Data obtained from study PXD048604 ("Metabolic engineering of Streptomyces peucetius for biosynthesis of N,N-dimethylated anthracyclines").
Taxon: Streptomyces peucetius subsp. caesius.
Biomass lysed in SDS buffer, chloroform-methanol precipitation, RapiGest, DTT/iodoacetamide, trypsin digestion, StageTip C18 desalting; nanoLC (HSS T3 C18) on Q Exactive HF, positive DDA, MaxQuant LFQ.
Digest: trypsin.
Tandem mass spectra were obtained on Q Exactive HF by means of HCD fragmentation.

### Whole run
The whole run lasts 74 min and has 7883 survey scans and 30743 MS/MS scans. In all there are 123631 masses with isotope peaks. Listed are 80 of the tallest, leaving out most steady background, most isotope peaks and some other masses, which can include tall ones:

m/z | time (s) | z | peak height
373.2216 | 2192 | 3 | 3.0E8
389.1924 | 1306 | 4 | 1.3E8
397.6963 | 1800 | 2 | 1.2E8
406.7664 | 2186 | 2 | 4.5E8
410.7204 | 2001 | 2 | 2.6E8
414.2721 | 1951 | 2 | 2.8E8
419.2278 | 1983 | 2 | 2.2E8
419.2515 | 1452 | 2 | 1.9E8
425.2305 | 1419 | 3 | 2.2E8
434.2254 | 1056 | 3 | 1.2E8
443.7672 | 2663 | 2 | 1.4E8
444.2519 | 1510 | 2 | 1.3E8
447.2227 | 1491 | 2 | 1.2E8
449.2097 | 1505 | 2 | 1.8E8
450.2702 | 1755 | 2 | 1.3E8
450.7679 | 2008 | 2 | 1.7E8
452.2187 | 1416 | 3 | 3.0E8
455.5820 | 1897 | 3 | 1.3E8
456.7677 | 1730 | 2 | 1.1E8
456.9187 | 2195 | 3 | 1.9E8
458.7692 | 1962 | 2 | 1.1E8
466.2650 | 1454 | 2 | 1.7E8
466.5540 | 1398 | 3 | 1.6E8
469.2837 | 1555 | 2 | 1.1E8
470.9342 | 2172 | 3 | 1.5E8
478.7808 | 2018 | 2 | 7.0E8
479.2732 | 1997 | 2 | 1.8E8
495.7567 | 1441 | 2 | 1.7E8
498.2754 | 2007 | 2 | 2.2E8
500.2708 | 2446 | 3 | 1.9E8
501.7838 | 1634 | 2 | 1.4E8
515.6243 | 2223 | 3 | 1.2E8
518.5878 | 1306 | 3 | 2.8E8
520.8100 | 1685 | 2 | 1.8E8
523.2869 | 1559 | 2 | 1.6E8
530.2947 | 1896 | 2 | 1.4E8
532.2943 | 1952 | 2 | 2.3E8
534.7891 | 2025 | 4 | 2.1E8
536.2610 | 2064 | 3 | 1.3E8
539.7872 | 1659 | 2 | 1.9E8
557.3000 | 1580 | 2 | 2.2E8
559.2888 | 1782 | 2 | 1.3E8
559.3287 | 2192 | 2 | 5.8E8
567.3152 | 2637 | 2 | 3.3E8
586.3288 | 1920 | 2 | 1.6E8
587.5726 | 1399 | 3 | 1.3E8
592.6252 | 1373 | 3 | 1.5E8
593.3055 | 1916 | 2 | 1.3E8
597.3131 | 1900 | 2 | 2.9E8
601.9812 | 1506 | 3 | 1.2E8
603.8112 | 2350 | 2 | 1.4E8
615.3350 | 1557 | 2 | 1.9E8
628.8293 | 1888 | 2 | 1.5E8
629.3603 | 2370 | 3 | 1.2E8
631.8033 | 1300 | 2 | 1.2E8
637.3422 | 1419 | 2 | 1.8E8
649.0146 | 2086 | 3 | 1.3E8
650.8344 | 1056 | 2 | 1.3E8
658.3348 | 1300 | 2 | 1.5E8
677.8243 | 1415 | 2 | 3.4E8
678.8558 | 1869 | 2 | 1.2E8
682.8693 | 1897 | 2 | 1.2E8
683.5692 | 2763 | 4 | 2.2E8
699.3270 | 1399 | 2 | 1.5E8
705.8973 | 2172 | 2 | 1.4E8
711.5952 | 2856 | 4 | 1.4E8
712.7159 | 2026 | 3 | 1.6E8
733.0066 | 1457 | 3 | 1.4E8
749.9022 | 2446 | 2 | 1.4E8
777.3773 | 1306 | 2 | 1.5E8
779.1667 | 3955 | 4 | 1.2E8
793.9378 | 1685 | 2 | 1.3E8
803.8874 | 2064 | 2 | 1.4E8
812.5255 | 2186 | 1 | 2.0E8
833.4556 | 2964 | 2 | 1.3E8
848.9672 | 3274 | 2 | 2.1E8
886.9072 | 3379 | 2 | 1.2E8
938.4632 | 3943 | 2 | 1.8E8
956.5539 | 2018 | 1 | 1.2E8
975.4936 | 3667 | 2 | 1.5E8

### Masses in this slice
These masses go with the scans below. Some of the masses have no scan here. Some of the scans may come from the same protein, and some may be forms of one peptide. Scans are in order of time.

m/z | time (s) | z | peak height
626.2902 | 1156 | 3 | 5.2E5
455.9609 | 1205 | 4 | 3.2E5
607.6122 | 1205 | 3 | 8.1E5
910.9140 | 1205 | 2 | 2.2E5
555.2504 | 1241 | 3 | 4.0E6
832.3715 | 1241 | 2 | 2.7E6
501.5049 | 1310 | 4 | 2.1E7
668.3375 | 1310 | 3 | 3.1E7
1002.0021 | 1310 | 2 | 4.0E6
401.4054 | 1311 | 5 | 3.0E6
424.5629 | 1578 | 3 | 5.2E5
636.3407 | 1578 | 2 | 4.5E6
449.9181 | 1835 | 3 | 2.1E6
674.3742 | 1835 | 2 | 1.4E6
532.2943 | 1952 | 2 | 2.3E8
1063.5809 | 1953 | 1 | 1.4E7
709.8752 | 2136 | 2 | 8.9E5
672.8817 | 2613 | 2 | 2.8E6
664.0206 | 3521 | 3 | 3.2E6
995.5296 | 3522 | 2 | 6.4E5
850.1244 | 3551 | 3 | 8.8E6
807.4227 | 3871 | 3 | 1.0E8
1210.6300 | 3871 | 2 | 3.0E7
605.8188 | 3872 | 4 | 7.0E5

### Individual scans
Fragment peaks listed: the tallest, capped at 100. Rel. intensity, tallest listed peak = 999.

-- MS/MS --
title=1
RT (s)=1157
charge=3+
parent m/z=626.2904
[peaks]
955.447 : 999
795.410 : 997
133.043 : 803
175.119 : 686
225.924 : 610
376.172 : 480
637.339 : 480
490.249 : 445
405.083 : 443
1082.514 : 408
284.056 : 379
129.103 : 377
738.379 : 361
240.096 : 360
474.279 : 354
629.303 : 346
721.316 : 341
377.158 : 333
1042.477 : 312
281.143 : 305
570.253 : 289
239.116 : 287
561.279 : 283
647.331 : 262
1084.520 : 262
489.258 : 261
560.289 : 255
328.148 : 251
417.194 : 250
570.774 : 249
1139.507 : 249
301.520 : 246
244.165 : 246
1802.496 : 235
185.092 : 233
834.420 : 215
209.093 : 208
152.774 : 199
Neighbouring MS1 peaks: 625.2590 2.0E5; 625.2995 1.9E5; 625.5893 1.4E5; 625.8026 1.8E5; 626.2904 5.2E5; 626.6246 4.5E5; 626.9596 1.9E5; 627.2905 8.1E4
Identified fragments:
* 175.12 = y(1)
* 474.28 = y(3)
* 637.34 = y(4)
* 738.38 = y(5)
* 795.41 = y(6)
* 955.45 = y(7)
* 1042.48 = y(8)
* 1139.51 = y(9)
* 239.12 = b(2)-H2O
* 240.10 = b(2)-NH3
* 376.17 = b(3)-H2O
* 377.16 = b(3)-NH3
* 489.26 = b(4)-H2O
* 490.25 = b(4)-NH3
* 560.29 = b(5)-H2O
* 561.28 = b(5)-NH3
* 281.14 = b(5)-NH3^2+
* 721.32 = b(6)-NH3
* 185.09 = internal-PS
* 133.04 = C(cam) immonium
Proposed sequence: QQHIAC(cam)PSC(cam)GTYNK(cam)R
Estimated probability: 75%
Source protein: Large ribosomal subunit protein bL32 (rpmF, A0ABY6ICC6), if the peptide is right

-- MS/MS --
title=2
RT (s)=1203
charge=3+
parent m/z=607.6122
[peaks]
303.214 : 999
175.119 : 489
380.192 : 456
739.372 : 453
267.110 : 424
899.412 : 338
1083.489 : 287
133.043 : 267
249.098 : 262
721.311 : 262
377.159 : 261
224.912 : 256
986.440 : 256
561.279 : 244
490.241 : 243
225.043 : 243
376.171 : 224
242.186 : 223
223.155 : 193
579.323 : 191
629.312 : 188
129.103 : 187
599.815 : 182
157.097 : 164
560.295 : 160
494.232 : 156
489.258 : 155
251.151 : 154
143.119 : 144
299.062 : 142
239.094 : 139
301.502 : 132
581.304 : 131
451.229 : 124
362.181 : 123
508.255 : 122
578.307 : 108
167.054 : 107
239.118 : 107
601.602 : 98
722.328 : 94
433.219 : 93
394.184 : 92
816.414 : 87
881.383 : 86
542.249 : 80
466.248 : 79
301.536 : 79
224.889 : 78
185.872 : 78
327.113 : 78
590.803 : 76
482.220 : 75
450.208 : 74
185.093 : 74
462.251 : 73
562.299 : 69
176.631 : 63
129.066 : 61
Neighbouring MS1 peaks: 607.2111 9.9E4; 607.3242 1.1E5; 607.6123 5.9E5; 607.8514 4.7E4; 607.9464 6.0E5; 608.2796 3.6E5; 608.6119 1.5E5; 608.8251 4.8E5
Identified fragments:
* 175.12 = y(1)
* 303.21 = y(2)
* 581.30 = y(4)
* 739.37 = y(6)
* 899.41 = y(7)
* 450.21 = y(7)^2+
* 986.44 = y(8)
* 1083.49 = y(9)
* 542.25 = y(9)^2+
* 394.18 = b(3)
* 578.31 = b(5)
* 881.38 = y(7)-H2O
* 239.12 = b(2)-H2O
* 376.17 = b(3)-H2O
* 377.16 = b(3)-NH3
* 489.26 = b(4)-H2O
* 490.24 = b(4)-NH3
* 560.30 = b(5)-H2O
* 561.28 = b(5)-NH3
* 721.31 = b(6)-NH3
* 601.60 = precursor-H2O^3+
* 157.10 = internal-PS-CO
* 185.09 = internal-PS
* 223.16 = internal-HI-CO
* 251.15 = internal-HI
* 482.22 = internal-HIAC(cam)
* 133.04 = C(cam) immonium
Proposed sequence: QQHIAC(cam)PSC(cam)GTYN(deam)KR
Estimated probability: 99%
Source protein: Large ribosomal subunit protein bL32 (rpmF, A0ABY6ICC6)

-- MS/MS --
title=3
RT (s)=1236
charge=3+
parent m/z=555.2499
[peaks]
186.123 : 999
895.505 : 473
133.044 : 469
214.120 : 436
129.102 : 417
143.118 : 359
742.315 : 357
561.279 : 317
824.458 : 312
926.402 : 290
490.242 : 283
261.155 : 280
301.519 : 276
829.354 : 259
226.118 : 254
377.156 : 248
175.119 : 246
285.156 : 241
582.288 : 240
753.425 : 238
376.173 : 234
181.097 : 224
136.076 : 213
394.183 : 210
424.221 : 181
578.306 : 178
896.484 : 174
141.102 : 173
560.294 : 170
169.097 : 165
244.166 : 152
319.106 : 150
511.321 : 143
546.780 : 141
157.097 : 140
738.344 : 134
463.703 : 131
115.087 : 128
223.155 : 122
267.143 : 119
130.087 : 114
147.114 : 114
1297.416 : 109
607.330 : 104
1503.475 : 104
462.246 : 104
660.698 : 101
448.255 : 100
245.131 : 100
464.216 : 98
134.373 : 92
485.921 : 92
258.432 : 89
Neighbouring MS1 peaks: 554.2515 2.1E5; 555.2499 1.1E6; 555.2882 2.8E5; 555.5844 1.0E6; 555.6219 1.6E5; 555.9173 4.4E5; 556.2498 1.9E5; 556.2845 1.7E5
Relative to scan 2, this peptide measures about 157.09 Da lighter. Recurring here: that scan's b(3) and b(5). Shifted by that mass: scan 2's y(4) to 424.22 (y(3) here), y(6) to 582.29 (y(5) here), y(7) to 742.32 (y(6) here), y(8) to 829.35 (y(7) here), y(9) to 926.40 (y(8) here).
Identified fragments:
* 147.11 = y(1)
* 261.16 = y(2)
* 424.22 = y(3)
* 582.29 = y(5)
* 742.32 = y(6)
* 829.35 = y(7)
* 926.40 = y(8)
* 463.70 = y(8)^2+
* 394.18 = b(3)
* 578.31 = b(5)
* 738.34 = b(6)
* 129.10 = y(1)-H2O
* 130.09 = y(1)-NH3
* 376.17 = b(3)-H2O
* 377.16 = b(3)-NH3
* 490.24 = b(4)-NH3
* 245.13 = b(4)-H2O^2+
* 560.29 = b(5)-H2O
* 561.28 = b(5)-NH3
* 319.11 = internal-C(cam)GT
* 133.04 = C(cam) immonium
* 136.08 = Y immonium
Proposed sequence: QQHIAC(cam)PSC(cam)GTYNK
Estimated probability: 99%
Source protein: Large ribosomal subunit protein bL32 (rpmF, A0ABY6ICC6)

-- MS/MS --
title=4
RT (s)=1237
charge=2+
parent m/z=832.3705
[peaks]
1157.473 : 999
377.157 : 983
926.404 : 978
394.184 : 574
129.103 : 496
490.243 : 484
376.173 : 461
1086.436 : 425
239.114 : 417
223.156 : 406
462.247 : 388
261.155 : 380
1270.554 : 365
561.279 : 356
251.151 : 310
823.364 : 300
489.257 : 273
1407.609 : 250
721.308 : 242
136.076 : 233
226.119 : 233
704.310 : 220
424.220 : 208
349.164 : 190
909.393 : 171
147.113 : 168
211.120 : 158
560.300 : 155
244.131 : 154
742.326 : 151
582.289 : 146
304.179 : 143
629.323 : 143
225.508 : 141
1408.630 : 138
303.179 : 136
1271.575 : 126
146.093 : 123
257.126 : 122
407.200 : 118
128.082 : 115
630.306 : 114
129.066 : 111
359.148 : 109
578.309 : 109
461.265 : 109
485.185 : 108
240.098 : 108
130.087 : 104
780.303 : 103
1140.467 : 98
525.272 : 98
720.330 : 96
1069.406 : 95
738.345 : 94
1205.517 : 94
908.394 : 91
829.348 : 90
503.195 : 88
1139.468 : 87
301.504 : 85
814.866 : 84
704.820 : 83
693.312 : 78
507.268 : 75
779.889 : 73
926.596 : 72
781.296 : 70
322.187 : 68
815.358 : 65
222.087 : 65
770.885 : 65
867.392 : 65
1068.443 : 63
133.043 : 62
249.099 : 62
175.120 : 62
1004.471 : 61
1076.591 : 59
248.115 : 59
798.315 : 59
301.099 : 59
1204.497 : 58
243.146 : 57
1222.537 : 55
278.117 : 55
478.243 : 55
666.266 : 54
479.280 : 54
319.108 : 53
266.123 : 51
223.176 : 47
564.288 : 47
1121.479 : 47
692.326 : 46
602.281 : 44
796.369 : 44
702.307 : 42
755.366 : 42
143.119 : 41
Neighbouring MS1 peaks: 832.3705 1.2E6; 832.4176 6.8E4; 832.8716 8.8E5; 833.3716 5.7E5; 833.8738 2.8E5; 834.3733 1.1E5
The same neutral mass as scan 3, in a different charge state and at about the same time. Recurring here: scan 3's b(6), y(1), y(2), y(3), y(5), y(6), y(7) and y(8).
Identified fragments:
* 147.11 = y(1)
* 261.16 = y(2)
* 424.22 = y(3)
* 525.27 = y(4)
* 582.29 = y(5)
* 742.33 = y(6)
* 829.35 = y(7)
* 926.40 = y(8)
* 1086.44 = y(9)
* 1157.47 = y(10)
* 1270.55 = y(11)
* 1407.61 = y(12)
* 704.31 = y(12)^2+
* 257.13 = b(2)
* 394.18 = b(3)
* 507.27 = b(4)
* 578.31 = b(5)
* 738.35 = b(6)
* 1139.47 = b(10)
* 702.31 = b(12)^2+
* 129.10 = y(1)-H2O
* 130.09 = y(1)-NH3
* 243.15 = y(2)-H2O
* 244.13 = y(2)-NH3
* 407.20 = y(3)-NH3
* 564.29 = y(5)-H2O
* 908.39 = y(8)-H2O
* 909.39 = y(8)-NH3
* 1068.44 = y(9)-H2O
* 1069.41 = y(9)-NH3
* 1140.47 = y(10)-NH3
* 239.11 = b(2)-H2O
* 240.10 = b(2)-NH3
* 376.17 = b(3)-H2O
* 377.16 = b(3)-NH3
* 489.26 = b(4)-H2O
* 490.24 = b(4)-NH3
* 560.30 = b(5)-H2O
* 561.28 = b(5)-NH3
* 720.33 = b(6)-H2O
* 721.31 = b(6)-NH3
* 1121.48 = b(10)-H2O
* 823.36 = precursor-H2O^2+
* 223.16 = internal-HI-CO
* 251.15 = internal-HI
* 266.12 = internal-QH
* 301.10 = internal-C(cam)GT-H2O
* 319.11 = internal-C(cam)GT
* 322.19 = internal-HIA
* 503.20 = internal-PSC(cam)GT
* 133.04 = C(cam) immonium
* 136.08 = Y immonium
Proposed sequence: QQHIAC(cam)PSC(cam)GTYNK
Estimated probability: 99%
Source protein: Large ribosomal subunit protein bL32 (rpmF, A0ABY6ICC6)

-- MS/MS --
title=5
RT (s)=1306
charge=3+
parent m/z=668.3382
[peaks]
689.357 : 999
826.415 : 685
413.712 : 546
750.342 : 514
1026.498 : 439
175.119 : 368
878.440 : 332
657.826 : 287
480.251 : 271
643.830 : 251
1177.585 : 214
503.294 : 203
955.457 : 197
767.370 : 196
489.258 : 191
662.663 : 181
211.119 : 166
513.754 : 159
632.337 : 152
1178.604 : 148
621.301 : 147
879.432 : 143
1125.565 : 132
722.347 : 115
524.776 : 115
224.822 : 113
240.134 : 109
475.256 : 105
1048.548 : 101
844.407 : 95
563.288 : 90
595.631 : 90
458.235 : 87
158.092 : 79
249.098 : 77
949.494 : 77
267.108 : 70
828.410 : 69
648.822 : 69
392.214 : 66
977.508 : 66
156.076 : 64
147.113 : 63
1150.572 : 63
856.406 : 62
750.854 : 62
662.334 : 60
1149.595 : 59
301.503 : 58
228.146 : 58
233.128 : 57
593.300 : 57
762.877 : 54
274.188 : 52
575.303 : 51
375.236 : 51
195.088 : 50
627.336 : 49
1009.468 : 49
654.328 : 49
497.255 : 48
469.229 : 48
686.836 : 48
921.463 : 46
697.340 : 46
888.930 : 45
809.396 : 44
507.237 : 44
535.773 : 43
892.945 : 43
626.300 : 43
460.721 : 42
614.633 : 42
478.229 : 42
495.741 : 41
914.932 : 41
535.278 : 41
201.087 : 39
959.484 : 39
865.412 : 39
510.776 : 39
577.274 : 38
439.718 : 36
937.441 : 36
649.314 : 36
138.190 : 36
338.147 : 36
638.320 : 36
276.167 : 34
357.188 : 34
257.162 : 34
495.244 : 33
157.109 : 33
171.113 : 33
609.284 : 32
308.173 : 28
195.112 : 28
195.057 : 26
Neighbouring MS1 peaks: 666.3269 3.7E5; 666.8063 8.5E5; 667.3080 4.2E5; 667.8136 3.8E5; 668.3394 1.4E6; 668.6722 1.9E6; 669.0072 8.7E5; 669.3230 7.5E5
Identified fragments:
* 175.12 = y(1)
* 274.19 = y(2)
* 375.24 = y(3)
* 503.29 = y(4)
* 632.34 = y(5)
* 689.36 = y(6)
* 826.42 = y(7)
* 413.71 = y(7)^2+
* 955.46 = y(8)
* 478.23 = y(8)^2+
* 1026.50 = y(9)
* 513.75 = y(9)^2+
* 1125.57 = y(10)
* 563.29 = y(10)^2+
* 627.34 = y(11)^2+
* 228.15 = b(2)
* 357.19 = b(3)
* 458.24 = b(4)
* 621.30 = b(5)
* 750.34 = b(6)
* 878.44 = b(7)
* 439.72 = b(7)^2+
* 977.51 = b(8)
* 489.26 = b(8)^2+
* 1048.55 = b(9)
* 524.78 = b(9)^2+
* 1177.59 = b(10)
* 657.83 = b(11)^2+
* 750.85 = b(13)^2+
* 865.41 = b(15)^2+
* 157.11 = y(1)-H2O
* 158.09 = y(1)-NH3
* 257.16 = y(2)-NH3
* 809.40 = y(7)-NH3
* 937.44 = y(8)-H2O
* 469.23 = y(8)-H2O^2+
* 1009.47 = y(9)-NH3
* 879.43 = y(15)-H2O^2+
* 211.12 = b(2)-NH3
* 959.48 = b(8)-H2O
* 480.25 = b(8)-H2O^2+
* 648.82 = b(11)-H2O^2+
* 649.31 = b(11)-NH3^2+
* 856.41 = b(15)-H2O^2+
* 722.35 = a(6)
* 1149.60 = a(10)
* 662.33 = precursor-H2O^3+
* 662.66 = precursor-NH3^3+
* 171.11 = internal-VA
* 195.09 = internal-HG
* 201.09 = internal-AE
* 249.10 = internal-EH-H2O
* 267.11 = internal-EH
* 338.15 = internal-AEH
Proposed sequence: ARETYEKVAEHGEQTVR
Estimated probability: 99%
Source protein: Heparin-binding hemagglutinin (OGH68_16720, A0ABY6I8D3)

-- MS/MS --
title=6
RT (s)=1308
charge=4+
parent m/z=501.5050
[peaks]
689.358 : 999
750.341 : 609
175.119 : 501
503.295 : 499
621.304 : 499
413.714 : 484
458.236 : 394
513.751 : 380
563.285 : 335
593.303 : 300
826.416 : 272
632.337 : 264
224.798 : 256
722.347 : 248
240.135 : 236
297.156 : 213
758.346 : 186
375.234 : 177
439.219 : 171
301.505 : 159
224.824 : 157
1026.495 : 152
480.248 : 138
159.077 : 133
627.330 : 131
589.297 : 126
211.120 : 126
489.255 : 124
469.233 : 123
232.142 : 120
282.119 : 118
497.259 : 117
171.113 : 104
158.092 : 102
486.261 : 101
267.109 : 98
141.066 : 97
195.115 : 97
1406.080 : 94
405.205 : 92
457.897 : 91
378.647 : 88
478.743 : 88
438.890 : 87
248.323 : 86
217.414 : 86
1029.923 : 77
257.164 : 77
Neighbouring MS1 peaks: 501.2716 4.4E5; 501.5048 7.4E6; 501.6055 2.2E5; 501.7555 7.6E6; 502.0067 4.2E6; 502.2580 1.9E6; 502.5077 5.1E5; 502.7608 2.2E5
Same neutral mass as scan 5, in a different charge state and at about the same time. Recurring here: scan 5's y(5), y(6), y(7), y(7)^2+, y(9), y(9)^2+, y(10)^2+ and y(11)^2+.
Identified fragments:
* 175.12 = y(1)
* 375.23 = y(3)
* 503.30 = y(4)
* 632.34 = y(5)
* 689.36 = y(6)
* 826.42 = y(7)
* 413.71 = y(7)^2+
* 1026.50 = y(9)
* 513.75 = y(9)^2+
* 563.29 = y(10)^2+
* 627.33 = y(11)^2+
* 458.24 = b(4)
* 621.30 = b(5)
* 750.34 = b(6)
* 489.26 = b(8)^2+
* 589.30 = b(10)^2+
* 438.89 = b(11)^3+
* 457.90 = b(12)^3+
* 158.09 = y(1)-NH3
* 257.16 = y(2)-NH3
* 486.26 = y(4)-NH3
* 469.23 = y(8)-H2O^2+
* 211.12 = b(2)-NH3
* 480.25 = b(8)-H2O^2+
* 593.30 = a(5)
* 722.35 = a(6)
* 171.11 = internal-VA
* 267.11 = internal-EH
Proposed sequence: ARETYEKVAEHGEQTVR
Estimated probability: 99%
Source protein: Heparin-binding hemagglutinin (OGH68_16720, A0ABY6I8D3)

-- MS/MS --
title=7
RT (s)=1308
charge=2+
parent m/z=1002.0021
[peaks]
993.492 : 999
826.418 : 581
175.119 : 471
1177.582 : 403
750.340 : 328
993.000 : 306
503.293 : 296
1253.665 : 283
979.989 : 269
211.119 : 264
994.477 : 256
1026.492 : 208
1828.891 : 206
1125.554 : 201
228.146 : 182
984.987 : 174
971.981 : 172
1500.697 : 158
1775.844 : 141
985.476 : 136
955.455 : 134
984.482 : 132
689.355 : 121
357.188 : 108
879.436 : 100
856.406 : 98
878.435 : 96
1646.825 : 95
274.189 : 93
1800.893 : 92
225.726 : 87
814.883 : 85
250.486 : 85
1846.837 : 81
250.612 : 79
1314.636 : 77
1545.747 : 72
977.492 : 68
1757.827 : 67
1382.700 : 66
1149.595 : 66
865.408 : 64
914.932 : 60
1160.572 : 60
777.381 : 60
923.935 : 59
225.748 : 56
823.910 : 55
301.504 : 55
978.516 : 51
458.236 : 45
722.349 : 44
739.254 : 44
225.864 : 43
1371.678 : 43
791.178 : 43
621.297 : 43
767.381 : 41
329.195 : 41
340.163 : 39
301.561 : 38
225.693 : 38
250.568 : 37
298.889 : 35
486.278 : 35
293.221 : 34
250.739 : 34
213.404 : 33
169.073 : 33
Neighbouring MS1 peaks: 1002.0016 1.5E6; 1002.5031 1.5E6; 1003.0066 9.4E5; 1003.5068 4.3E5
The same neutral mass as scan 6, in a different charge state and at about the same time. Shared peaks include scan 6's b(4), b(5), b(6), y(1), y(4), y(6), y(7) and y(9).
Identified fragments:
* 175.12 = y(1)
* 274.19 = y(2)
* 503.29 = y(4)
* 689.36 = y(6)
* 826.42 = y(7)
* 955.46 = y(8)
* 1026.49 = y(9)
* 1125.55 = y(10)
* 1253.67 = y(11)
* 1382.70 = y(12)
* 1545.75 = y(13)
* 1646.83 = y(14)
* 823.91 = y(14)^2+
* 1775.84 = y(15)
* 228.15 = b(2)
* 357.19 = b(3)
* 458.24 = b(4)
* 621.30 = b(5)
* 750.34 = b(6)
* 878.44 = b(7)
* 977.49 = b(8)
* 1177.58 = b(10)
* 1314.64 = b(11)
* 1371.68 = b(12)
* 1500.70 = b(13)
* 814.88 = b(14)^2+
* 865.41 = b(15)^2+
* 1828.89 = b(16)
* 914.93 = b(16)^2+
* 1757.83 = y(15)-H2O
* 879.44 = y(15)-H2O^2+
* 211.12 = b(2)-NH3
* 340.16 = b(3)-NH3
* 1160.57 = b(10)-NH3
* 856.41 = b(15)-H2O^2+
* 329.20 = a(3)
* 722.35 = a(6)
* 1149.60 = a(10)
* 1800.89 = a(16)
* 993.00 = precursor-H2O^2+
* 993.49 = precursor-NH3^2+
Proposed sequence: ARETYEKVAEHGEQTVR
Estimated probability: 99%
Source protein: Heparin-binding hemagglutinin (OGH68_16720, A0ABY6I8D3)

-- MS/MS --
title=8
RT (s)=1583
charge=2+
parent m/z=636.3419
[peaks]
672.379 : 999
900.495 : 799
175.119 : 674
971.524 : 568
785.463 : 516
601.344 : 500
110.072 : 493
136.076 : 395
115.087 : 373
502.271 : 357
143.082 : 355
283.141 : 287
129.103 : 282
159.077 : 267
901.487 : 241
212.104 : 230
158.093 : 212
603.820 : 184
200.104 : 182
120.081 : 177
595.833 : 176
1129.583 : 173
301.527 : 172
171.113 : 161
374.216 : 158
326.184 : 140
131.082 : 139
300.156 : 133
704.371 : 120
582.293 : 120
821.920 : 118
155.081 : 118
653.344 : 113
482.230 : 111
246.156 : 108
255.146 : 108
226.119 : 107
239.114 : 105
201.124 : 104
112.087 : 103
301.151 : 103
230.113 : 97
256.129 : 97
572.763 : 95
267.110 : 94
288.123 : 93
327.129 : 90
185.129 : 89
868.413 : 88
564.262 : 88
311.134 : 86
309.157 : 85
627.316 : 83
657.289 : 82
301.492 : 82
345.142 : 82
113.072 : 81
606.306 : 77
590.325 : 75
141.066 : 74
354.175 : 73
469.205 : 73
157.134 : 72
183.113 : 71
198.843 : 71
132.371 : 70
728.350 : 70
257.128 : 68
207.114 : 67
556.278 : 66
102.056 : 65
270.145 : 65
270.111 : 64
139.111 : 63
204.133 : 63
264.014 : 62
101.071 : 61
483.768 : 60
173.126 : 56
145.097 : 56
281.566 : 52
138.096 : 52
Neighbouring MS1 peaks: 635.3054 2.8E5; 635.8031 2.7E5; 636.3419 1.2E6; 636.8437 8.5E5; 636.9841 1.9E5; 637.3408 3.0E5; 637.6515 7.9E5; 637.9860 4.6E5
Identified fragments:
* 175.12 = y(1)
* 246.16 = y(2)
* 374.22 = y(3)
* 502.27 = y(4)
* 601.34 = y(5)
* 672.38 = y(6)
* 785.46 = y(7)
* 900.50 = y(8)
* 971.52 = y(9)
* 143.08 = b(2)
* 200.10 = b(3)
* 301.15 = b(4)
* 158.09 = y(1)-NH3
* 283.14 = b(4)-H2O
* 354.18 = b(5)-H2O
* 469.21 = b(6)-H2O
* 582.29 = b(7)-H2O
* 115.09 = a(2)
* 131.08 = internal-GT-CO
* 141.07 = internal-GT-H2O
* 157.13 = internal-LA-CO
* 159.08 = internal-GT
* 171.11 = internal-AV
* 185.13 = internal-LA
* 212.10 = internal-AGT-H2O
* 230.11 = internal-AGT
* 300.16 = internal-ADL
* 345.14 = internal-GTAD
* 101.07 = Q immonium
* 112.09 = R-NH3 immonium
Proposed sequence: AAGTADLAVQQAR
Estimated probability: 99%
Source protein: Heparin-binding hemagglutinin (OGH68_16720, A0ABY6I8D3)

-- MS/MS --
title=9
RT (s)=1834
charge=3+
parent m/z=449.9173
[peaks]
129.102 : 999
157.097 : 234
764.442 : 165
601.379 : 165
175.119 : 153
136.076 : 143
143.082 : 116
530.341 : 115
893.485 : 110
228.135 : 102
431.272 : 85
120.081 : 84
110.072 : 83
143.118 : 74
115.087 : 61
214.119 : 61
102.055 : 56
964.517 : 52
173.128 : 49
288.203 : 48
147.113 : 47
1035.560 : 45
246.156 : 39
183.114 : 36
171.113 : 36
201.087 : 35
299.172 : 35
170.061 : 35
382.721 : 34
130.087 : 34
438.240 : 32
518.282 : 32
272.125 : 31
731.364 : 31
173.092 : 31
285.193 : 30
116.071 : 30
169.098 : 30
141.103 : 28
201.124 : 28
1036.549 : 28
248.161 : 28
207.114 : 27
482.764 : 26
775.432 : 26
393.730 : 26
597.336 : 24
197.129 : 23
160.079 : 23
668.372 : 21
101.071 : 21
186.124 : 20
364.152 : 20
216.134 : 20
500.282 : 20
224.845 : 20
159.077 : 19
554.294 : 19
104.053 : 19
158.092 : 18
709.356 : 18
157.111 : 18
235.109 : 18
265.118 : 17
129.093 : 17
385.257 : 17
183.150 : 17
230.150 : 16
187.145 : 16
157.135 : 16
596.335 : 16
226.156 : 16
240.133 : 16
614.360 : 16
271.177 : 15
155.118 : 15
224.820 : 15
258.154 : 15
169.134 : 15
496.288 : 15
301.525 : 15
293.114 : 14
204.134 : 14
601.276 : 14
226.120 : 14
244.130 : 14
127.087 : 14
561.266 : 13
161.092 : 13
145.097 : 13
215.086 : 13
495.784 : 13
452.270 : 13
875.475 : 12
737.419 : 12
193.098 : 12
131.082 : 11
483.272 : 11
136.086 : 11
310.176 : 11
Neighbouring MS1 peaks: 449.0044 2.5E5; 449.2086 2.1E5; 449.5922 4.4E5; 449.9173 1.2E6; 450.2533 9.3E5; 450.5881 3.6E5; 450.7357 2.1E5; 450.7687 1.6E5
Identified fragments:
* 175.12 = y(1)
* 246.16 = y(2)
* 431.27 = y(3)
* 530.34 = y(4)
* 601.38 = y(5)
* 764.44 = y(6)
* 382.72 = y(6)^2+
* 893.49 = y(7)
* 964.52 = y(8)
* 482.76 = y(8)^2+
* 1035.56 = y(9)
* 518.28 = y(9)^2+
* 157.10 = b(2)
* 214.12 = b(3)
* 158.09 = y(1)-NH3
* 875.48 = y(7)-H2O
* 438.24 = y(7)-H2O^2+
* 129.10 = a(2)
* 186.12 = a(3)
* 115.09 = internal-AA-CO
* 143.08 = internal-AA
* 143.12 = internal-VA-CO
* 171.11 = internal-VA
* 173.09 = internal-AE-CO
* 201.09 = internal-AE
* 207.11 = internal-YA-CO
* 228.14 = internal-GVA
* 235.11 = internal-YA
* 265.12 = internal-EY-CO
* 272.13 = internal-AAE
* 285.19 = internal-VK(cam)
* 293.11 = internal-EY
* 299.17 = internal-GVAA
* 364.15 = internal-AEY
* 102.06 = E immonium
* 136.08 = Y immonium
Proposed sequence: GVGVAAEYAVK(cam)AR
Estimated probability: 90%
Source protein: Heparin-binding hemagglutinin (OGH68_16720, A0ABY6I8D3)

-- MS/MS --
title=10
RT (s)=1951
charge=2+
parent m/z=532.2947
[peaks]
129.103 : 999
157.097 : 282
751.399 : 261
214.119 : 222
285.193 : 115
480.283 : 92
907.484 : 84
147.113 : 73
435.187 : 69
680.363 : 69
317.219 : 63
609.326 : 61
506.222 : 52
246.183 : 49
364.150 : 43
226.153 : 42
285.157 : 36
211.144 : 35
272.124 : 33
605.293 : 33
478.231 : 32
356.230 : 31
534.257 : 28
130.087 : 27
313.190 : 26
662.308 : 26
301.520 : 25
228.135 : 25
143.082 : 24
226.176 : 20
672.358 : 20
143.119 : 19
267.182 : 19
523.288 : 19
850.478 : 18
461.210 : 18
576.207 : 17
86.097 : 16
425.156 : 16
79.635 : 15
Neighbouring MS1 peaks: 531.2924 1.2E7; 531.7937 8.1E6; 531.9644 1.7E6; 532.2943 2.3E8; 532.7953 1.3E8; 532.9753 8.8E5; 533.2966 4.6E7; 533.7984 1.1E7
Relative to scan 9, this peptide measures about 284.16 Da lighter. Recurring here: that scan's b(2) and b(3). Shifted by that mass: that scan's y(3) to 147.11 (y(1) here), y(4) to 246.18 (y(2) here), y(5) to 317.22 (y(3) here), y(6) to 480.28 (y(4) here), y(7) to 609.33 (y(5) here).
Identified fragments:
* 147.11 = y(1)
* 246.18 = y(2)
* 317.22 = y(3)
* 480.28 = y(4)
* 609.33 = y(5)
* 680.36 = y(6)
* 751.40 = y(7)
* 907.48 = y(9)
* 157.10 = b(2)
* 214.12 = b(3)
* 313.19 = b(4)
* 130.09 = y(1)-NH3
* 129.10 = a(2)
* 285.19 = a(4)
* 523.29 = precursor-H2O^2+
* 143.08 = internal-AA
* 228.14 = internal-GVA
* 272.12 = internal-AAE
* 364.15 = internal-AEY
* 435.19 = internal-AAEY
Proposed sequence: GVGVAAEYAVK
Estimated probability: 99%
Source protein: Heparin-binding hemagglutinin (OGH68_16720, A0ABY6I8D3)

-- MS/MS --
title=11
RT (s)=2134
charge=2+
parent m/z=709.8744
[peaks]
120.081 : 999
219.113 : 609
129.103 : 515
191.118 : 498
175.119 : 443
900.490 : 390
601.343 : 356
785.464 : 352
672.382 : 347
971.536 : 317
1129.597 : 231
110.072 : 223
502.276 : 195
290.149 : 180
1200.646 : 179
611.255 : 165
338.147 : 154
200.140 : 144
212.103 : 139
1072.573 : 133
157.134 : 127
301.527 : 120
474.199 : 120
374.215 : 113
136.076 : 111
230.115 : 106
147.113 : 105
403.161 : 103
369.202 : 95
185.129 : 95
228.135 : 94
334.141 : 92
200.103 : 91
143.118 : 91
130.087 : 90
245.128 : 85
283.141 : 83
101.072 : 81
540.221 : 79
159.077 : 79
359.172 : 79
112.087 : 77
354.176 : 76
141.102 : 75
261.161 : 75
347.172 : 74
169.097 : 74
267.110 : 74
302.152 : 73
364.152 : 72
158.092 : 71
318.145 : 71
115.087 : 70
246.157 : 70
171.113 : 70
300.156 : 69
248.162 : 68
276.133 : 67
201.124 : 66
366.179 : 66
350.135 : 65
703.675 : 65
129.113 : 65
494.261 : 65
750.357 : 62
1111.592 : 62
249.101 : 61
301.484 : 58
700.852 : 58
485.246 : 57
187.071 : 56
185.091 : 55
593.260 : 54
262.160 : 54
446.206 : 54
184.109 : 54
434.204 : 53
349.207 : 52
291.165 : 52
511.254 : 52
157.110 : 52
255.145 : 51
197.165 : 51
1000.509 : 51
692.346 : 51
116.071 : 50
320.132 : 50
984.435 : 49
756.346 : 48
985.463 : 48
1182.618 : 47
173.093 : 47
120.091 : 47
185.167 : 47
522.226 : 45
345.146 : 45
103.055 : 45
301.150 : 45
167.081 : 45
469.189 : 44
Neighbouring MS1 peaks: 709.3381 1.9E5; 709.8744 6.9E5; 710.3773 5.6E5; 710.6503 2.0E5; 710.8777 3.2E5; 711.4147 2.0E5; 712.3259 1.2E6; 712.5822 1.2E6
Relative to scan 8, this peptide measures about 147.07 Da heavier. Shared peaks include scan 8's y(2), y(3), y(4), y(5), y(6), y(7), y(8) and y(9). Shifted by that mass: that scan's b(2) to 290.15 (b(3) here), b(3) to 347.17 (b(4) here).
Identified fragments:
* 175.12 = y(1)
* 246.16 = y(2)
* 374.22 = y(3)
* 502.28 = y(4)
* 601.34 = y(5)
* 672.38 = y(6)
* 785.46 = y(7)
* 900.49 = y(8)
* 971.54 = y(9)
* 1072.57 = y(10)
* 1129.60 = y(11)
* 1200.65 = y(12)
* 219.11 = b(2)
* 290.15 = b(3)
* 347.17 = b(4)
* 157.11 = y(1)-H2O
* 158.09 = y(1)-NH3
* 485.25 = y(4)-NH3
* 1111.59 = y(11)-H2O
* 1182.62 = y(12)-H2O
* 191.12 = a(2)
* 143.12 = internal-AV-CO
* 157.13 = internal-LA-CO
* 159.08 = internal-GT
* 171.11 = internal-AV
* 173.09 = internal-TA
* 185.13 = internal-LA
* 187.07 = internal-AD
* 200.10 = internal-QA
* 200.14 = internal-VQ-CO
* 212.10 = internal-AGT-H2O
* 228.14 = internal-VQ
* 230.12 = internal-AGT
* 300.16 = internal-ADL
* 301.15 = internal-AAGT
* 101.07 = Q immonium
* 112.09 = R-NH3 immonium
* 120.08 = F immonium
* 129.11 = R immonium
Proposed sequence: FAAGTADLAVQQAR
Estimated probability: 99%
Source protein: Heparin-binding hemagglutinin (OGH68_16720, A0ABY6I8D3)

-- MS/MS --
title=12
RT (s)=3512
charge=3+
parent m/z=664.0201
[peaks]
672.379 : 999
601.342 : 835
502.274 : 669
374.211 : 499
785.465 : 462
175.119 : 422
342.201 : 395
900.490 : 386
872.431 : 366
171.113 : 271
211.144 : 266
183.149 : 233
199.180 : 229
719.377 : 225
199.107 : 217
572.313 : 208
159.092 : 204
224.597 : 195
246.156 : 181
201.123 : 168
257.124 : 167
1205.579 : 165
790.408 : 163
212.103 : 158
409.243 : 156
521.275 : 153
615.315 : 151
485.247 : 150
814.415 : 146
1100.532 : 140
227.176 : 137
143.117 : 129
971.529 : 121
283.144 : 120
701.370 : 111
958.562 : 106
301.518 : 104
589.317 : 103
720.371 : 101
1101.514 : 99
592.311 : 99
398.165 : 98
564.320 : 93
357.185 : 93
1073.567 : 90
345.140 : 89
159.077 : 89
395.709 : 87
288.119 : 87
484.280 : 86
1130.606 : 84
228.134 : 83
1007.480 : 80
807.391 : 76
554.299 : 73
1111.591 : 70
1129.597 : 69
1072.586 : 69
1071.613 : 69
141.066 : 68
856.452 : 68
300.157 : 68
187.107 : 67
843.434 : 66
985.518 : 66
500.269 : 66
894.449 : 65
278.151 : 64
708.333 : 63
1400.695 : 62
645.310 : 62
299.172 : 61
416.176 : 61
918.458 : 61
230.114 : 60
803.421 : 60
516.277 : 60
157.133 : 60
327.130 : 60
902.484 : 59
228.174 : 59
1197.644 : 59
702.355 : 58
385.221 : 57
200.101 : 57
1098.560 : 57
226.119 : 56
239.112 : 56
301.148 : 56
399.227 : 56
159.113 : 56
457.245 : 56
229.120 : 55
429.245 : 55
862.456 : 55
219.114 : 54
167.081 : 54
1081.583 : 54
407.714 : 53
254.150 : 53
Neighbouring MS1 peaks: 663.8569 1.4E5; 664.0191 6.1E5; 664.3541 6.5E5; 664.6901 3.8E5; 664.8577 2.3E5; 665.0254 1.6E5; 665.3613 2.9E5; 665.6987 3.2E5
Relative to scan 11, the neutral mass is about 571.30 Da heavier. The peaks in common include that scan's y(4), y(5), y(6), y(7), y(8), y(9), y(10) and y(11). Moved by the same mass: that scan's b(2) to 790.41 (b(7) here).
Identified fragments:
* 175.12 = y(1)
* 246.16 = y(2)
* 374.21 = y(3)
* 502.27 = y(4)
* 601.34 = y(5)
* 672.38 = y(6)
* 785.47 = y(7)
* 900.49 = y(8)
* 971.53 = y(9)
* 1072.59 = y(10)
* 1129.60 = y(11)
* 199.11 = b(2)
* 409.24 = b(4)
* 572.31 = b(5)
* 719.38 = b(6)
* 790.41 = b(7)
* 1205.58 = b(12)
* 357.19 = y(3)-NH3
* 485.25 = y(4)-NH3
* 1111.59 = y(11)-H2O
* 592.31 = y(12)-NH3^2+
* 278.15 = b(3)-H2O
* 554.30 = b(5)-H2O
* 701.37 = b(6)-H2O
* 843.43 = b(8)-H2O
* 171.11 = a(2)
* 141.07 = internal-GT-H2O
* 159.08 = internal-GT
* 183.15 = internal-PL-CO
* 200.10 = internal-QA
* 201.12 = internal-DL-CO
* 211.14 = internal-PL
* 212.10 = internal-AGT-H2O
* 219.11 = internal-FA
* 228.13 = internal-VQ
* 229.12 = internal-DL
* 230.11 = internal-AGT
* 257.12 = internal-QQ
* 288.12 = internal-TAD
* 299.17 = internal-AVQ
* 300.16 = internal-ADL
* 345.14 = internal-GTAD
* 399.23 = internal-DLAV
* 521.28 = internal-PLYF
* 1130.61 = y(11) iso1
Proposed sequence: PTPLYFAAGTADLAVQQAR
Estimated probability: 99%
Source protein: Heparin-binding hemagglutinin (OGH68_16720, A0ABY6I8D3)

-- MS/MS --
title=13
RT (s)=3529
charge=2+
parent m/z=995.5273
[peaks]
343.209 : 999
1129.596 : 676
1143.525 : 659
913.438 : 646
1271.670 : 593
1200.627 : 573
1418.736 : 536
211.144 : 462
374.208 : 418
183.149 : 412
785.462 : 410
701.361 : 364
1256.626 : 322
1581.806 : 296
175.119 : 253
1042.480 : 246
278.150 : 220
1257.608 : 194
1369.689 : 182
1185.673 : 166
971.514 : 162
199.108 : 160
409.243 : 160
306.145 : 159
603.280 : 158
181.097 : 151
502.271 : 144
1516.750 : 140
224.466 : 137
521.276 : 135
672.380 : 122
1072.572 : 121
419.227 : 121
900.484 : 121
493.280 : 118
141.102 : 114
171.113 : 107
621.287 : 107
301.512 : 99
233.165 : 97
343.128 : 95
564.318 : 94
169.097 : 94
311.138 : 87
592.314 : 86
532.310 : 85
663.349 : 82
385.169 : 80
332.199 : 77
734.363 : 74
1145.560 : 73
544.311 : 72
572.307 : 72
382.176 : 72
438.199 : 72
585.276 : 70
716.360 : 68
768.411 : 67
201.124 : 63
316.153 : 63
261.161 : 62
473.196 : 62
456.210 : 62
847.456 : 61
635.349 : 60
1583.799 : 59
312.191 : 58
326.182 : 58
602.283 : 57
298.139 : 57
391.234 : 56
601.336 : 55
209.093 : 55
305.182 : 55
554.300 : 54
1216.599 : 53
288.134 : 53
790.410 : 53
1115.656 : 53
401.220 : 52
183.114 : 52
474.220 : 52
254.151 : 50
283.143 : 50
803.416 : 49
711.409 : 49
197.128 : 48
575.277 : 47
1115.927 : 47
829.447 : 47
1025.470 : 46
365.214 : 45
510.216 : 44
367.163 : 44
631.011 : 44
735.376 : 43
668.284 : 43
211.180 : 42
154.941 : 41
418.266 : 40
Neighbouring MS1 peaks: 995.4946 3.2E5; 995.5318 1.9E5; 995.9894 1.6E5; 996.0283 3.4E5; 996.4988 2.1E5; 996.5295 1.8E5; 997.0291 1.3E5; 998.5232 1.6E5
The same neutral mass as scan 12, at another charge and at about the same time. Shared peaks include scan 12's y(4), y(5), y(6), y(7), y(8), y(9), y(10) and y(11).
Identified fragments:
* 175.12 = y(1)
* 374.21 = y(3)
* 502.27 = y(4)
* 601.34 = y(5)
* 672.38 = y(6)
* 785.46 = y(7)
* 900.48 = y(8)
* 971.51 = y(9)
* 1072.57 = y(10)
* 1129.60 = y(11)
* 1200.63 = y(12)
* 1271.67 = y(13)
* 1418.74 = y(14)
* 1581.81 = y(15)
* 199.11 = b(2)
* 409.24 = b(4)
* 572.31 = b(5)
* 790.41 = b(7)
* 592.31 = y(12)-NH3^2+
* 181.10 = b(2)-H2O
* 278.15 = b(3)-H2O
* 391.23 = b(4)-H2O
* 554.30 = b(5)-H2O
* 701.36 = b(6)-H2O
* 171.11 = a(2)
* 544.31 = a(5)
* 183.15 = internal-PL-CO
* 211.14 = internal-PL
* 283.14 = internal-YF-CO
* 311.14 = internal-YF
* 312.19 = internal-TPL
* 382.18 = internal-YFA
* 521.28 = internal-PLYF
* 663.35 = internal-PLYFAA
Proposed sequence: PTPLYFAAGTADLAVQQAR
Estimated probability: 98%
Source protein: Heparin-binding hemagglutinin (OGH68_16720, A0ABY6I8D3)

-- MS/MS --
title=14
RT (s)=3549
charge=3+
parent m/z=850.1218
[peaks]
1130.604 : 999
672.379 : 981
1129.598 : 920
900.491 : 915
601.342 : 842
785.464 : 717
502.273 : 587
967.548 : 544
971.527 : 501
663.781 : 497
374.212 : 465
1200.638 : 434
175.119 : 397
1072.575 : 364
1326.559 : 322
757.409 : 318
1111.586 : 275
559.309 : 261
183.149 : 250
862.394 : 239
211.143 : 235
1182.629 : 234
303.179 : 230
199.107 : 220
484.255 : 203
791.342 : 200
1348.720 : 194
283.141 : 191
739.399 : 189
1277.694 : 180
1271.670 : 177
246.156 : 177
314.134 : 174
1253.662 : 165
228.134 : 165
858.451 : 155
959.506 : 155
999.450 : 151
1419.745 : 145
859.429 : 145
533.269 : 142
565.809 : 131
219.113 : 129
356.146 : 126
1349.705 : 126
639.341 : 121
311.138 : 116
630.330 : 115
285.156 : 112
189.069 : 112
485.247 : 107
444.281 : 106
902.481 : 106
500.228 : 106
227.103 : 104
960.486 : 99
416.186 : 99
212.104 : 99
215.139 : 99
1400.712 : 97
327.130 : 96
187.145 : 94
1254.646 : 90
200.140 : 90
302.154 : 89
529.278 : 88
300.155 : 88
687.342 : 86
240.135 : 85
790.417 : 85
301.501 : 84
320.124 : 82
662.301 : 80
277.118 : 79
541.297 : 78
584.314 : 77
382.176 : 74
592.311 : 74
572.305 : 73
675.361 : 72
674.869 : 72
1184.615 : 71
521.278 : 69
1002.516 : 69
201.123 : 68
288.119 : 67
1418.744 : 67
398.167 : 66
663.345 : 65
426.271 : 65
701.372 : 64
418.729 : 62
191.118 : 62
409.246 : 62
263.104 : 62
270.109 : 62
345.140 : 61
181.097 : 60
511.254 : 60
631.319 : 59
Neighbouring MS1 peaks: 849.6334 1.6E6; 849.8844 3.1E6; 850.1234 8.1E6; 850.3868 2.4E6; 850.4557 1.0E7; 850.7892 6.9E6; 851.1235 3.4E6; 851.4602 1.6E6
Relative to scan 13, this peptide measures about 558.30 Da heavier. Shared peaks include that scan's y(7), y(8), y(9), y(10), y(11), y(12), y(13) and y(14). Moved by the same mass: that scan's b(2) to 757.41 (b(7) here), b(4) to 967.55 (b(9) here), b(5) to 1130.60 (b(10) here), b(7) to 1348.72 (b(12) here).
Identified fragments:
* 175.12 = y(1)
* 246.16 = y(2)
* 374.21 = y(3)
* 502.27 = y(4)
* 601.34 = y(5)
* 672.38 = y(6)
* 785.46 = y(7)
* 900.49 = y(8)
* 971.53 = y(9)
* 1072.58 = y(10)
* 1129.60 = y(11)
* 1200.64 = y(12)
* 1271.67 = y(13)
* 1418.74 = y(14)
* 444.28 = b(4)
* 559.31 = b(5)
* 757.41 = b(7)
* 967.55 = b(9)
* 1130.60 = b(10)
* 565.81 = b(10)^2+
* 639.34 = b(11)^2+
* 1348.72 = b(12)
* 1419.75 = b(13)
* 485.25 = y(4)-NH3
* 584.31 = y(5)-NH3
* 1111.59 = y(11)-H2O
* 1182.63 = y(12)-H2O
* 592.31 = y(12)-NH3^2+
* 1253.66 = y(13)-H2O
* 1254.65 = y(13)-NH3
* 426.27 = b(4)-H2O
* 541.30 = b(5)-H2O
* 739.40 = b(7)-H2O
* 418.73 = b(8)-H2O^2+
* 701.37 = b(13)-H2O^2+
* 181.10 = internal-PT-H2O
* 183.15 = internal-PL-CO
* 187.15 = internal-TL-CO
* 191.12 = internal-FA-CO
* 199.11 = internal-PT
* 200.14 = internal-VQ-CO
* 211.14 = internal-PL
* 215.14 = internal-TL
* 219.11 = internal-FA
* 228.13 = internal-VQ
* 270.11 = internal-TAD-H2O
* 288.12 = internal-TAD
* 300.16 = internal-ADL
* 311.14 = internal-YF
* 314.13 = internal-TDP
* 345.14 = internal-GTAD
* 382.18 = internal-YFA
* 409.25 = internal-PTPL
* 521.28 = internal-PLYF
* 572.31 = internal-PTPLY
Proposed sequence: KTLTDPTPLYFAAGTADLAVQQAR
Estimated probability: 99%
Source protein: Heparin-binding hemagglutinin (OGH68_16720, A0ABY6I8D3)

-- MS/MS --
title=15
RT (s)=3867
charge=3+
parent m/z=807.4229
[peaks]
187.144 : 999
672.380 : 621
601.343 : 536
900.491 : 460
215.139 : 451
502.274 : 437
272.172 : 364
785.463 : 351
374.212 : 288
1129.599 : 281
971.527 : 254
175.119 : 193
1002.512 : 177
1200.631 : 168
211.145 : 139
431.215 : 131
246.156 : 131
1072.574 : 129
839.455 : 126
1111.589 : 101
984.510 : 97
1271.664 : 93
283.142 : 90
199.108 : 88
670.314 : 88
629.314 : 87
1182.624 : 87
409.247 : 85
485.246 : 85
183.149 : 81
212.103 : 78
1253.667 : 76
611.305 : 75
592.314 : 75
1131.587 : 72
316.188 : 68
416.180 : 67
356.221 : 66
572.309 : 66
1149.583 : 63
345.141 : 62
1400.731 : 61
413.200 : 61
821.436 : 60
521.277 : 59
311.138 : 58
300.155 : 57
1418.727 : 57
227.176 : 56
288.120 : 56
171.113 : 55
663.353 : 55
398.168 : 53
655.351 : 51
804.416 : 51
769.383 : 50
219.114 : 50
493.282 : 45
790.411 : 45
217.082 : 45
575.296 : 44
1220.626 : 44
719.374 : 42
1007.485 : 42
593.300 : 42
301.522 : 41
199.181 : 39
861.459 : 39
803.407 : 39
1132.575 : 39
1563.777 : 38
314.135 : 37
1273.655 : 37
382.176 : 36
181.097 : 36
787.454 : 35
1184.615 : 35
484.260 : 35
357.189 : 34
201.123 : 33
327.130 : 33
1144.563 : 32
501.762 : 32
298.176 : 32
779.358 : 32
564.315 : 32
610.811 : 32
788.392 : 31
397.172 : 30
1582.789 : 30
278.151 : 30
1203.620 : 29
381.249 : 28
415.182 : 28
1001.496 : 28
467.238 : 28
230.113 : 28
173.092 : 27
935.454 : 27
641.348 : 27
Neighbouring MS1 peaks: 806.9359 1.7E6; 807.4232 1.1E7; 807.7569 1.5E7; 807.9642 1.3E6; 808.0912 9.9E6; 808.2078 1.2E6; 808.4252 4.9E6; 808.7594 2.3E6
Against scan 14, this peptide measures about 128.10 Da lighter. The peaks in common include that scan's y(7), y(8), y(9), y(10), y(11), y(12), y(13) and y(14). Shifted by that mass: scan 14's b(4) to 316.19 (b(3) here), b(5) to 431.22 (b(4) here), b(7) to 629.31 (b(6) here), b(9) to 839.46 (b(8) here), b(10) to 1002.51 (b(9) here).
Identified fragments:
* 175.12 = y(1)
* 246.16 = y(2)
* 374.21 = y(3)
* 502.27 = y(4)
* 601.34 = y(5)
* 672.38 = y(6)
* 785.46 = y(7)
* 900.49 = y(8)
* 971.53 = y(9)
* 1072.57 = y(10)
* 1129.60 = y(11)
* 1200.63 = y(12)
* 1271.66 = y(13)
* 1418.73 = y(14)
* 215.14 = b(2)
* 316.19 = b(3)
* 431.22 = b(4)
* 629.31 = b(6)
* 839.46 = b(8)
* 1002.51 = b(9)
* 1149.58 = b(10)
* 1220.63 = b(11)
* 357.19 = y(3)-NH3
* 484.26 = y(4)-H2O
* 485.25 = y(4)-NH3
* 655.35 = y(6)-NH3
* 1111.59 = y(11)-H2O
* 1182.62 = y(12)-H2O
* 1253.67 = y(13)-H2O
* 1400.73 = y(14)-H2O
* 298.18 = b(3)-H2O
* 413.20 = b(4)-H2O
* 611.31 = b(6)-H2O
* 821.44 = b(8)-H2O
* 984.51 = b(9)-H2O
* 1273.66 = b(12)-H2O
* 187.14 = a(2)
* 171.11 = internal-AV
* 173.09 = internal-TA
* 181.10 = internal-PT-H2O
* 183.15 = internal-PL-CO
* 199.11 = internal-PT
* 211.15 = internal-PL
* 212.10 = internal-AGT-H2O
* 217.08 = internal-TD
* 219.11 = internal-FA
* 230.11 = internal-AGT
* 283.14 = internal-YF-CO
* 288.12 = internal-TAD
* 300.16 = internal-ADL
* 311.14 = internal-YF
* 314.14 = internal-TDP
* 345.14 = internal-GTAD
* 382.18 = internal-YFA
* 409.25 = internal-PTPL
* 415.18 = internal-TDPT
* 521.28 = internal-PLYF
* 572.31 = internal-PTPLY
* 592.31 = internal-PLYFA
* 663.35 = internal-PLYFAA
* 719.37 = internal-PTPLYF
Proposed sequence: TLTDPTPLYFAAGTADLAVQQAR
Estimated probability: 99%
Source protein: Heparin-binding hemagglutinin (OGH68_16720, A0ABY6I8D3)

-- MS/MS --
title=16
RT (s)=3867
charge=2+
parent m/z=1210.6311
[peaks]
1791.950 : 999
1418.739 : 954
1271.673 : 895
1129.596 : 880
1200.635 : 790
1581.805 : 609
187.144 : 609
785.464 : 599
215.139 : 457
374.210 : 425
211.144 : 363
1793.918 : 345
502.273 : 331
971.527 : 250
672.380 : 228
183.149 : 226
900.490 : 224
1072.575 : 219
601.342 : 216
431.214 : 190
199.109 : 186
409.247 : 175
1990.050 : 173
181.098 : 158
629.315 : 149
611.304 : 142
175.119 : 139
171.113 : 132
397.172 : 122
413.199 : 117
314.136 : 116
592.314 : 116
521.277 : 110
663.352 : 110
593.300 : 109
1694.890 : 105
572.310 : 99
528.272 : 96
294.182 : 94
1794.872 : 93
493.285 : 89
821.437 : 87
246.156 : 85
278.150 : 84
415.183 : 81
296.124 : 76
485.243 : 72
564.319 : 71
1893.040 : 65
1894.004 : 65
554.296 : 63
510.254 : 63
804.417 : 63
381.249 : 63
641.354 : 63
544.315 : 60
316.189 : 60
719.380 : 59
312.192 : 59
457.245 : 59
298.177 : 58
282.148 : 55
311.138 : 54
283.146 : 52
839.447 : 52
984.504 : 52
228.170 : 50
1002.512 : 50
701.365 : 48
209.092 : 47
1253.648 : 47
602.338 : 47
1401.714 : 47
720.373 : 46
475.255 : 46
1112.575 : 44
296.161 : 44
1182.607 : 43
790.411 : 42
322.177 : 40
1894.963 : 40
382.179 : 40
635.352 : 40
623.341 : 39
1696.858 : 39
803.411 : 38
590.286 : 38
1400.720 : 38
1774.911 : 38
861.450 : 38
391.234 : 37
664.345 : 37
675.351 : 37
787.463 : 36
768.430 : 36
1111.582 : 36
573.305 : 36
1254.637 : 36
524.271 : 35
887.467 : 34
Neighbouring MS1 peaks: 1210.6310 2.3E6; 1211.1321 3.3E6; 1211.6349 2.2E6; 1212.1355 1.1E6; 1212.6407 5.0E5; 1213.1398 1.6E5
The same neutral mass as scan 15, at another charge and at about the same time. Shared peaks include that scan's y(7), y(8), y(9), y(10), y(11), y(12), y(13) and y(14).
Identified fragments:
* 175.12 = y(1)
* 246.16 = y(2)
* 502.27 = y(4)
* 601.34 = y(5)
* 672.38 = y(6)
* 785.46 = y(7)
* 900.49 = y(8)
* 971.53 = y(9)
* 1072.58 = y(10)
* 1129.60 = y(11)
* 1200.64 = y(12)
* 1271.67 = y(13)
* 1418.74 = y(14)
* 1581.81 = y(15)
* 1694.89 = y(16)
* 1791.95 = y(17)
* 1990.05 = y(19)
* 215.14 = b(2)
* 316.19 = b(3)
* 431.21 = b(4)
* 528.27 = b(5)
* 629.32 = b(6)
* 839.45 = b(8)
* 1002.51 = b(9)
* 485.24 = y(4)-NH3
* 768.43 = y(7)-NH3
* 1111.58 = y(11)-H2O
* 1112.58 = y(11)-NH3
* 1254.64 = y(13)-NH3
* 1400.72 = y(14)-H2O
* 1401.71 = y(14)-NH3
* 701.37 = y(14)-NH3^2+
* 1774.91 = y(17)-NH3
* 887.47 = y(17)-H2O^2+
* 298.18 = b(3)-H2O
* 413.20 = b(4)-H2O
* 510.25 = b(5)-H2O
* 611.30 = b(6)-H2O
* 821.44 = b(8)-H2O
* 984.50 = b(9)-H2O
* 187.14 = a(2)
* 171.11 = internal-AV
* 181.10 = internal-PT-H2O
* 183.15 = internal-PL-CO
* 199.11 = internal-PT
* 211.14 = internal-PL
* 278.15 = internal-PTP-H2O
* 283.15 = internal-YF-CO
* 294.18 = internal-TPL-H2O
* 296.12 = internal-TDP-H2O
* 296.16 = internal-PTP
* 311.14 = internal-YF
* 312.19 = internal-TPL
* 314.14 = internal-TDP
* 374.21 = internal-PLY
* 382.18 = internal-YFA
* 409.25 = internal-PTPL
* 415.18 = internal-TDPT
* 475.26 = internal-TPLY
* 521.28 = internal-PLYF
* 572.31 = internal-PTPLY
* 592.31 = internal-PLYFA
* 663.35 = internal-PLYFAA
* 719.38 = internal-PTPLYF
Proposed sequence: TLTDPTPLYFAAGTADLAVQQAR
Estimated probability: 99%
Source protein: Heparin-binding hemagglutinin (OGH68_16720, A0ABY6I8D3)

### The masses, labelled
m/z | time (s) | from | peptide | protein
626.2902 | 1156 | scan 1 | QQHIAC(cam)PSC(cam)GTYNK(cam)R (uncertain) | rpmF, if the peptide is right
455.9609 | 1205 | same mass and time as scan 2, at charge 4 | QQHIAC(cam)PSC(cam)GTYN(deam)KR | rpmF
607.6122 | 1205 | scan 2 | QQHIAC(cam)PSC(cam)GTYN(deam)KR | rpmF
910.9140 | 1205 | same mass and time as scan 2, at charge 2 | QQHIAC(cam)PSC(cam)GTYN(deam)KR | rpmF
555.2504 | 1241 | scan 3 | QQHIAC(cam)PSC(cam)GTYNK | rpmF
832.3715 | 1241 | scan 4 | QQHIAC(cam)PSC(cam)GTYNK | rpmF
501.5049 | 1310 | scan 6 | ARETYEKVAEHGEQTVR | Heparin-binding hemagglutinin (A0ABY6I8D3)
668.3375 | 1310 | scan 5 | ARETYEKVAEHGEQTVR | Heparin-binding hemagglutinin (A0ABY6I8D3)
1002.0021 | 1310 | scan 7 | ARETYEKVAEHGEQTVR | Heparin-binding hemagglutinin (A0ABY6I8D3)
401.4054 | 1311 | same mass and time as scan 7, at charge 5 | ARETYEKVAEHGEQTVR | Heparin-binding hemagglutinin (A0ABY6I8D3)
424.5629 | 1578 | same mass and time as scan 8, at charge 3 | AAGTADLAVQQAR | Heparin-binding hemagglutinin (A0ABY6I8D3)
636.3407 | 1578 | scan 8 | AAGTADLAVQQAR | Heparin-binding hemagglutinin (A0ABY6I8D3)
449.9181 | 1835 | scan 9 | GVGVAAEYAVK(cam)AR | Heparin-binding hemagglutinin (A0ABY6I8D3)
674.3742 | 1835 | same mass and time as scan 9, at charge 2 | GVGVAAEYAVK(cam)AR | Heparin-binding hemagglutinin (A0ABY6I8D3)
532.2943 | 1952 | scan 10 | GVGVAAEYAVK | Heparin-binding hemagglutinin (A0ABY6I8D3)
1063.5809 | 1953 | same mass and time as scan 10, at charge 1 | GVGVAAEYAVK | Heparin-binding hemagglutinin (A0ABY6I8D3)
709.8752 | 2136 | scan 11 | FAAGTADLAVQQAR | Heparin-binding hemagglutinin (A0ABY6I8D3)
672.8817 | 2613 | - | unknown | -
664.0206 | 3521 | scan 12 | PTPLYFAAGTADLAVQQAR | Heparin-binding hemagglutinin (A0ABY6I8D3)
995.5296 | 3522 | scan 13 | PTPLYFAAGTADLAVQQAR | Heparin-binding hemagglutinin (A0ABY6I8D3)
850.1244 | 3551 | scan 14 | KTLTDPTPLYFAAGTADLAVQQAR | Heparin-binding hemagglutinin (A0ABY6I8D3)
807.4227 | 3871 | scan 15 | TLTDPTPLYFAAGTADLAVQQAR | Heparin-binding hemagglutinin (A0ABY6I8D3)
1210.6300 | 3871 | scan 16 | TLTDPTPLYFAAGTADLAVQQAR | Heparin-binding hemagglutinin (A0ABY6I8D3)
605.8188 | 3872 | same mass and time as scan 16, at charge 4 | TLTDPTPLYFAAGTADLAVQQAR | Heparin-binding hemagglutinin (A0ABY6I8D3)

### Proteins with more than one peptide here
- Scans 2, 3 and 4: 2 peptides of Large ribosomal subunit protein bL32 (rpmF, A0ABY6ICC6). These scans cover residues 38-52 of its 57 residues. Scan 1 may belong here too.
- Scans 5, 6, 7, 8, 9, 10, 11, 12, 13, 14, 15 and 16: 8 peptides of Heparin-binding hemagglutinin (OGH68_16720, A0ABY6I8D3). These scans cover residues 9-32 and 104-131 of its 204 residues.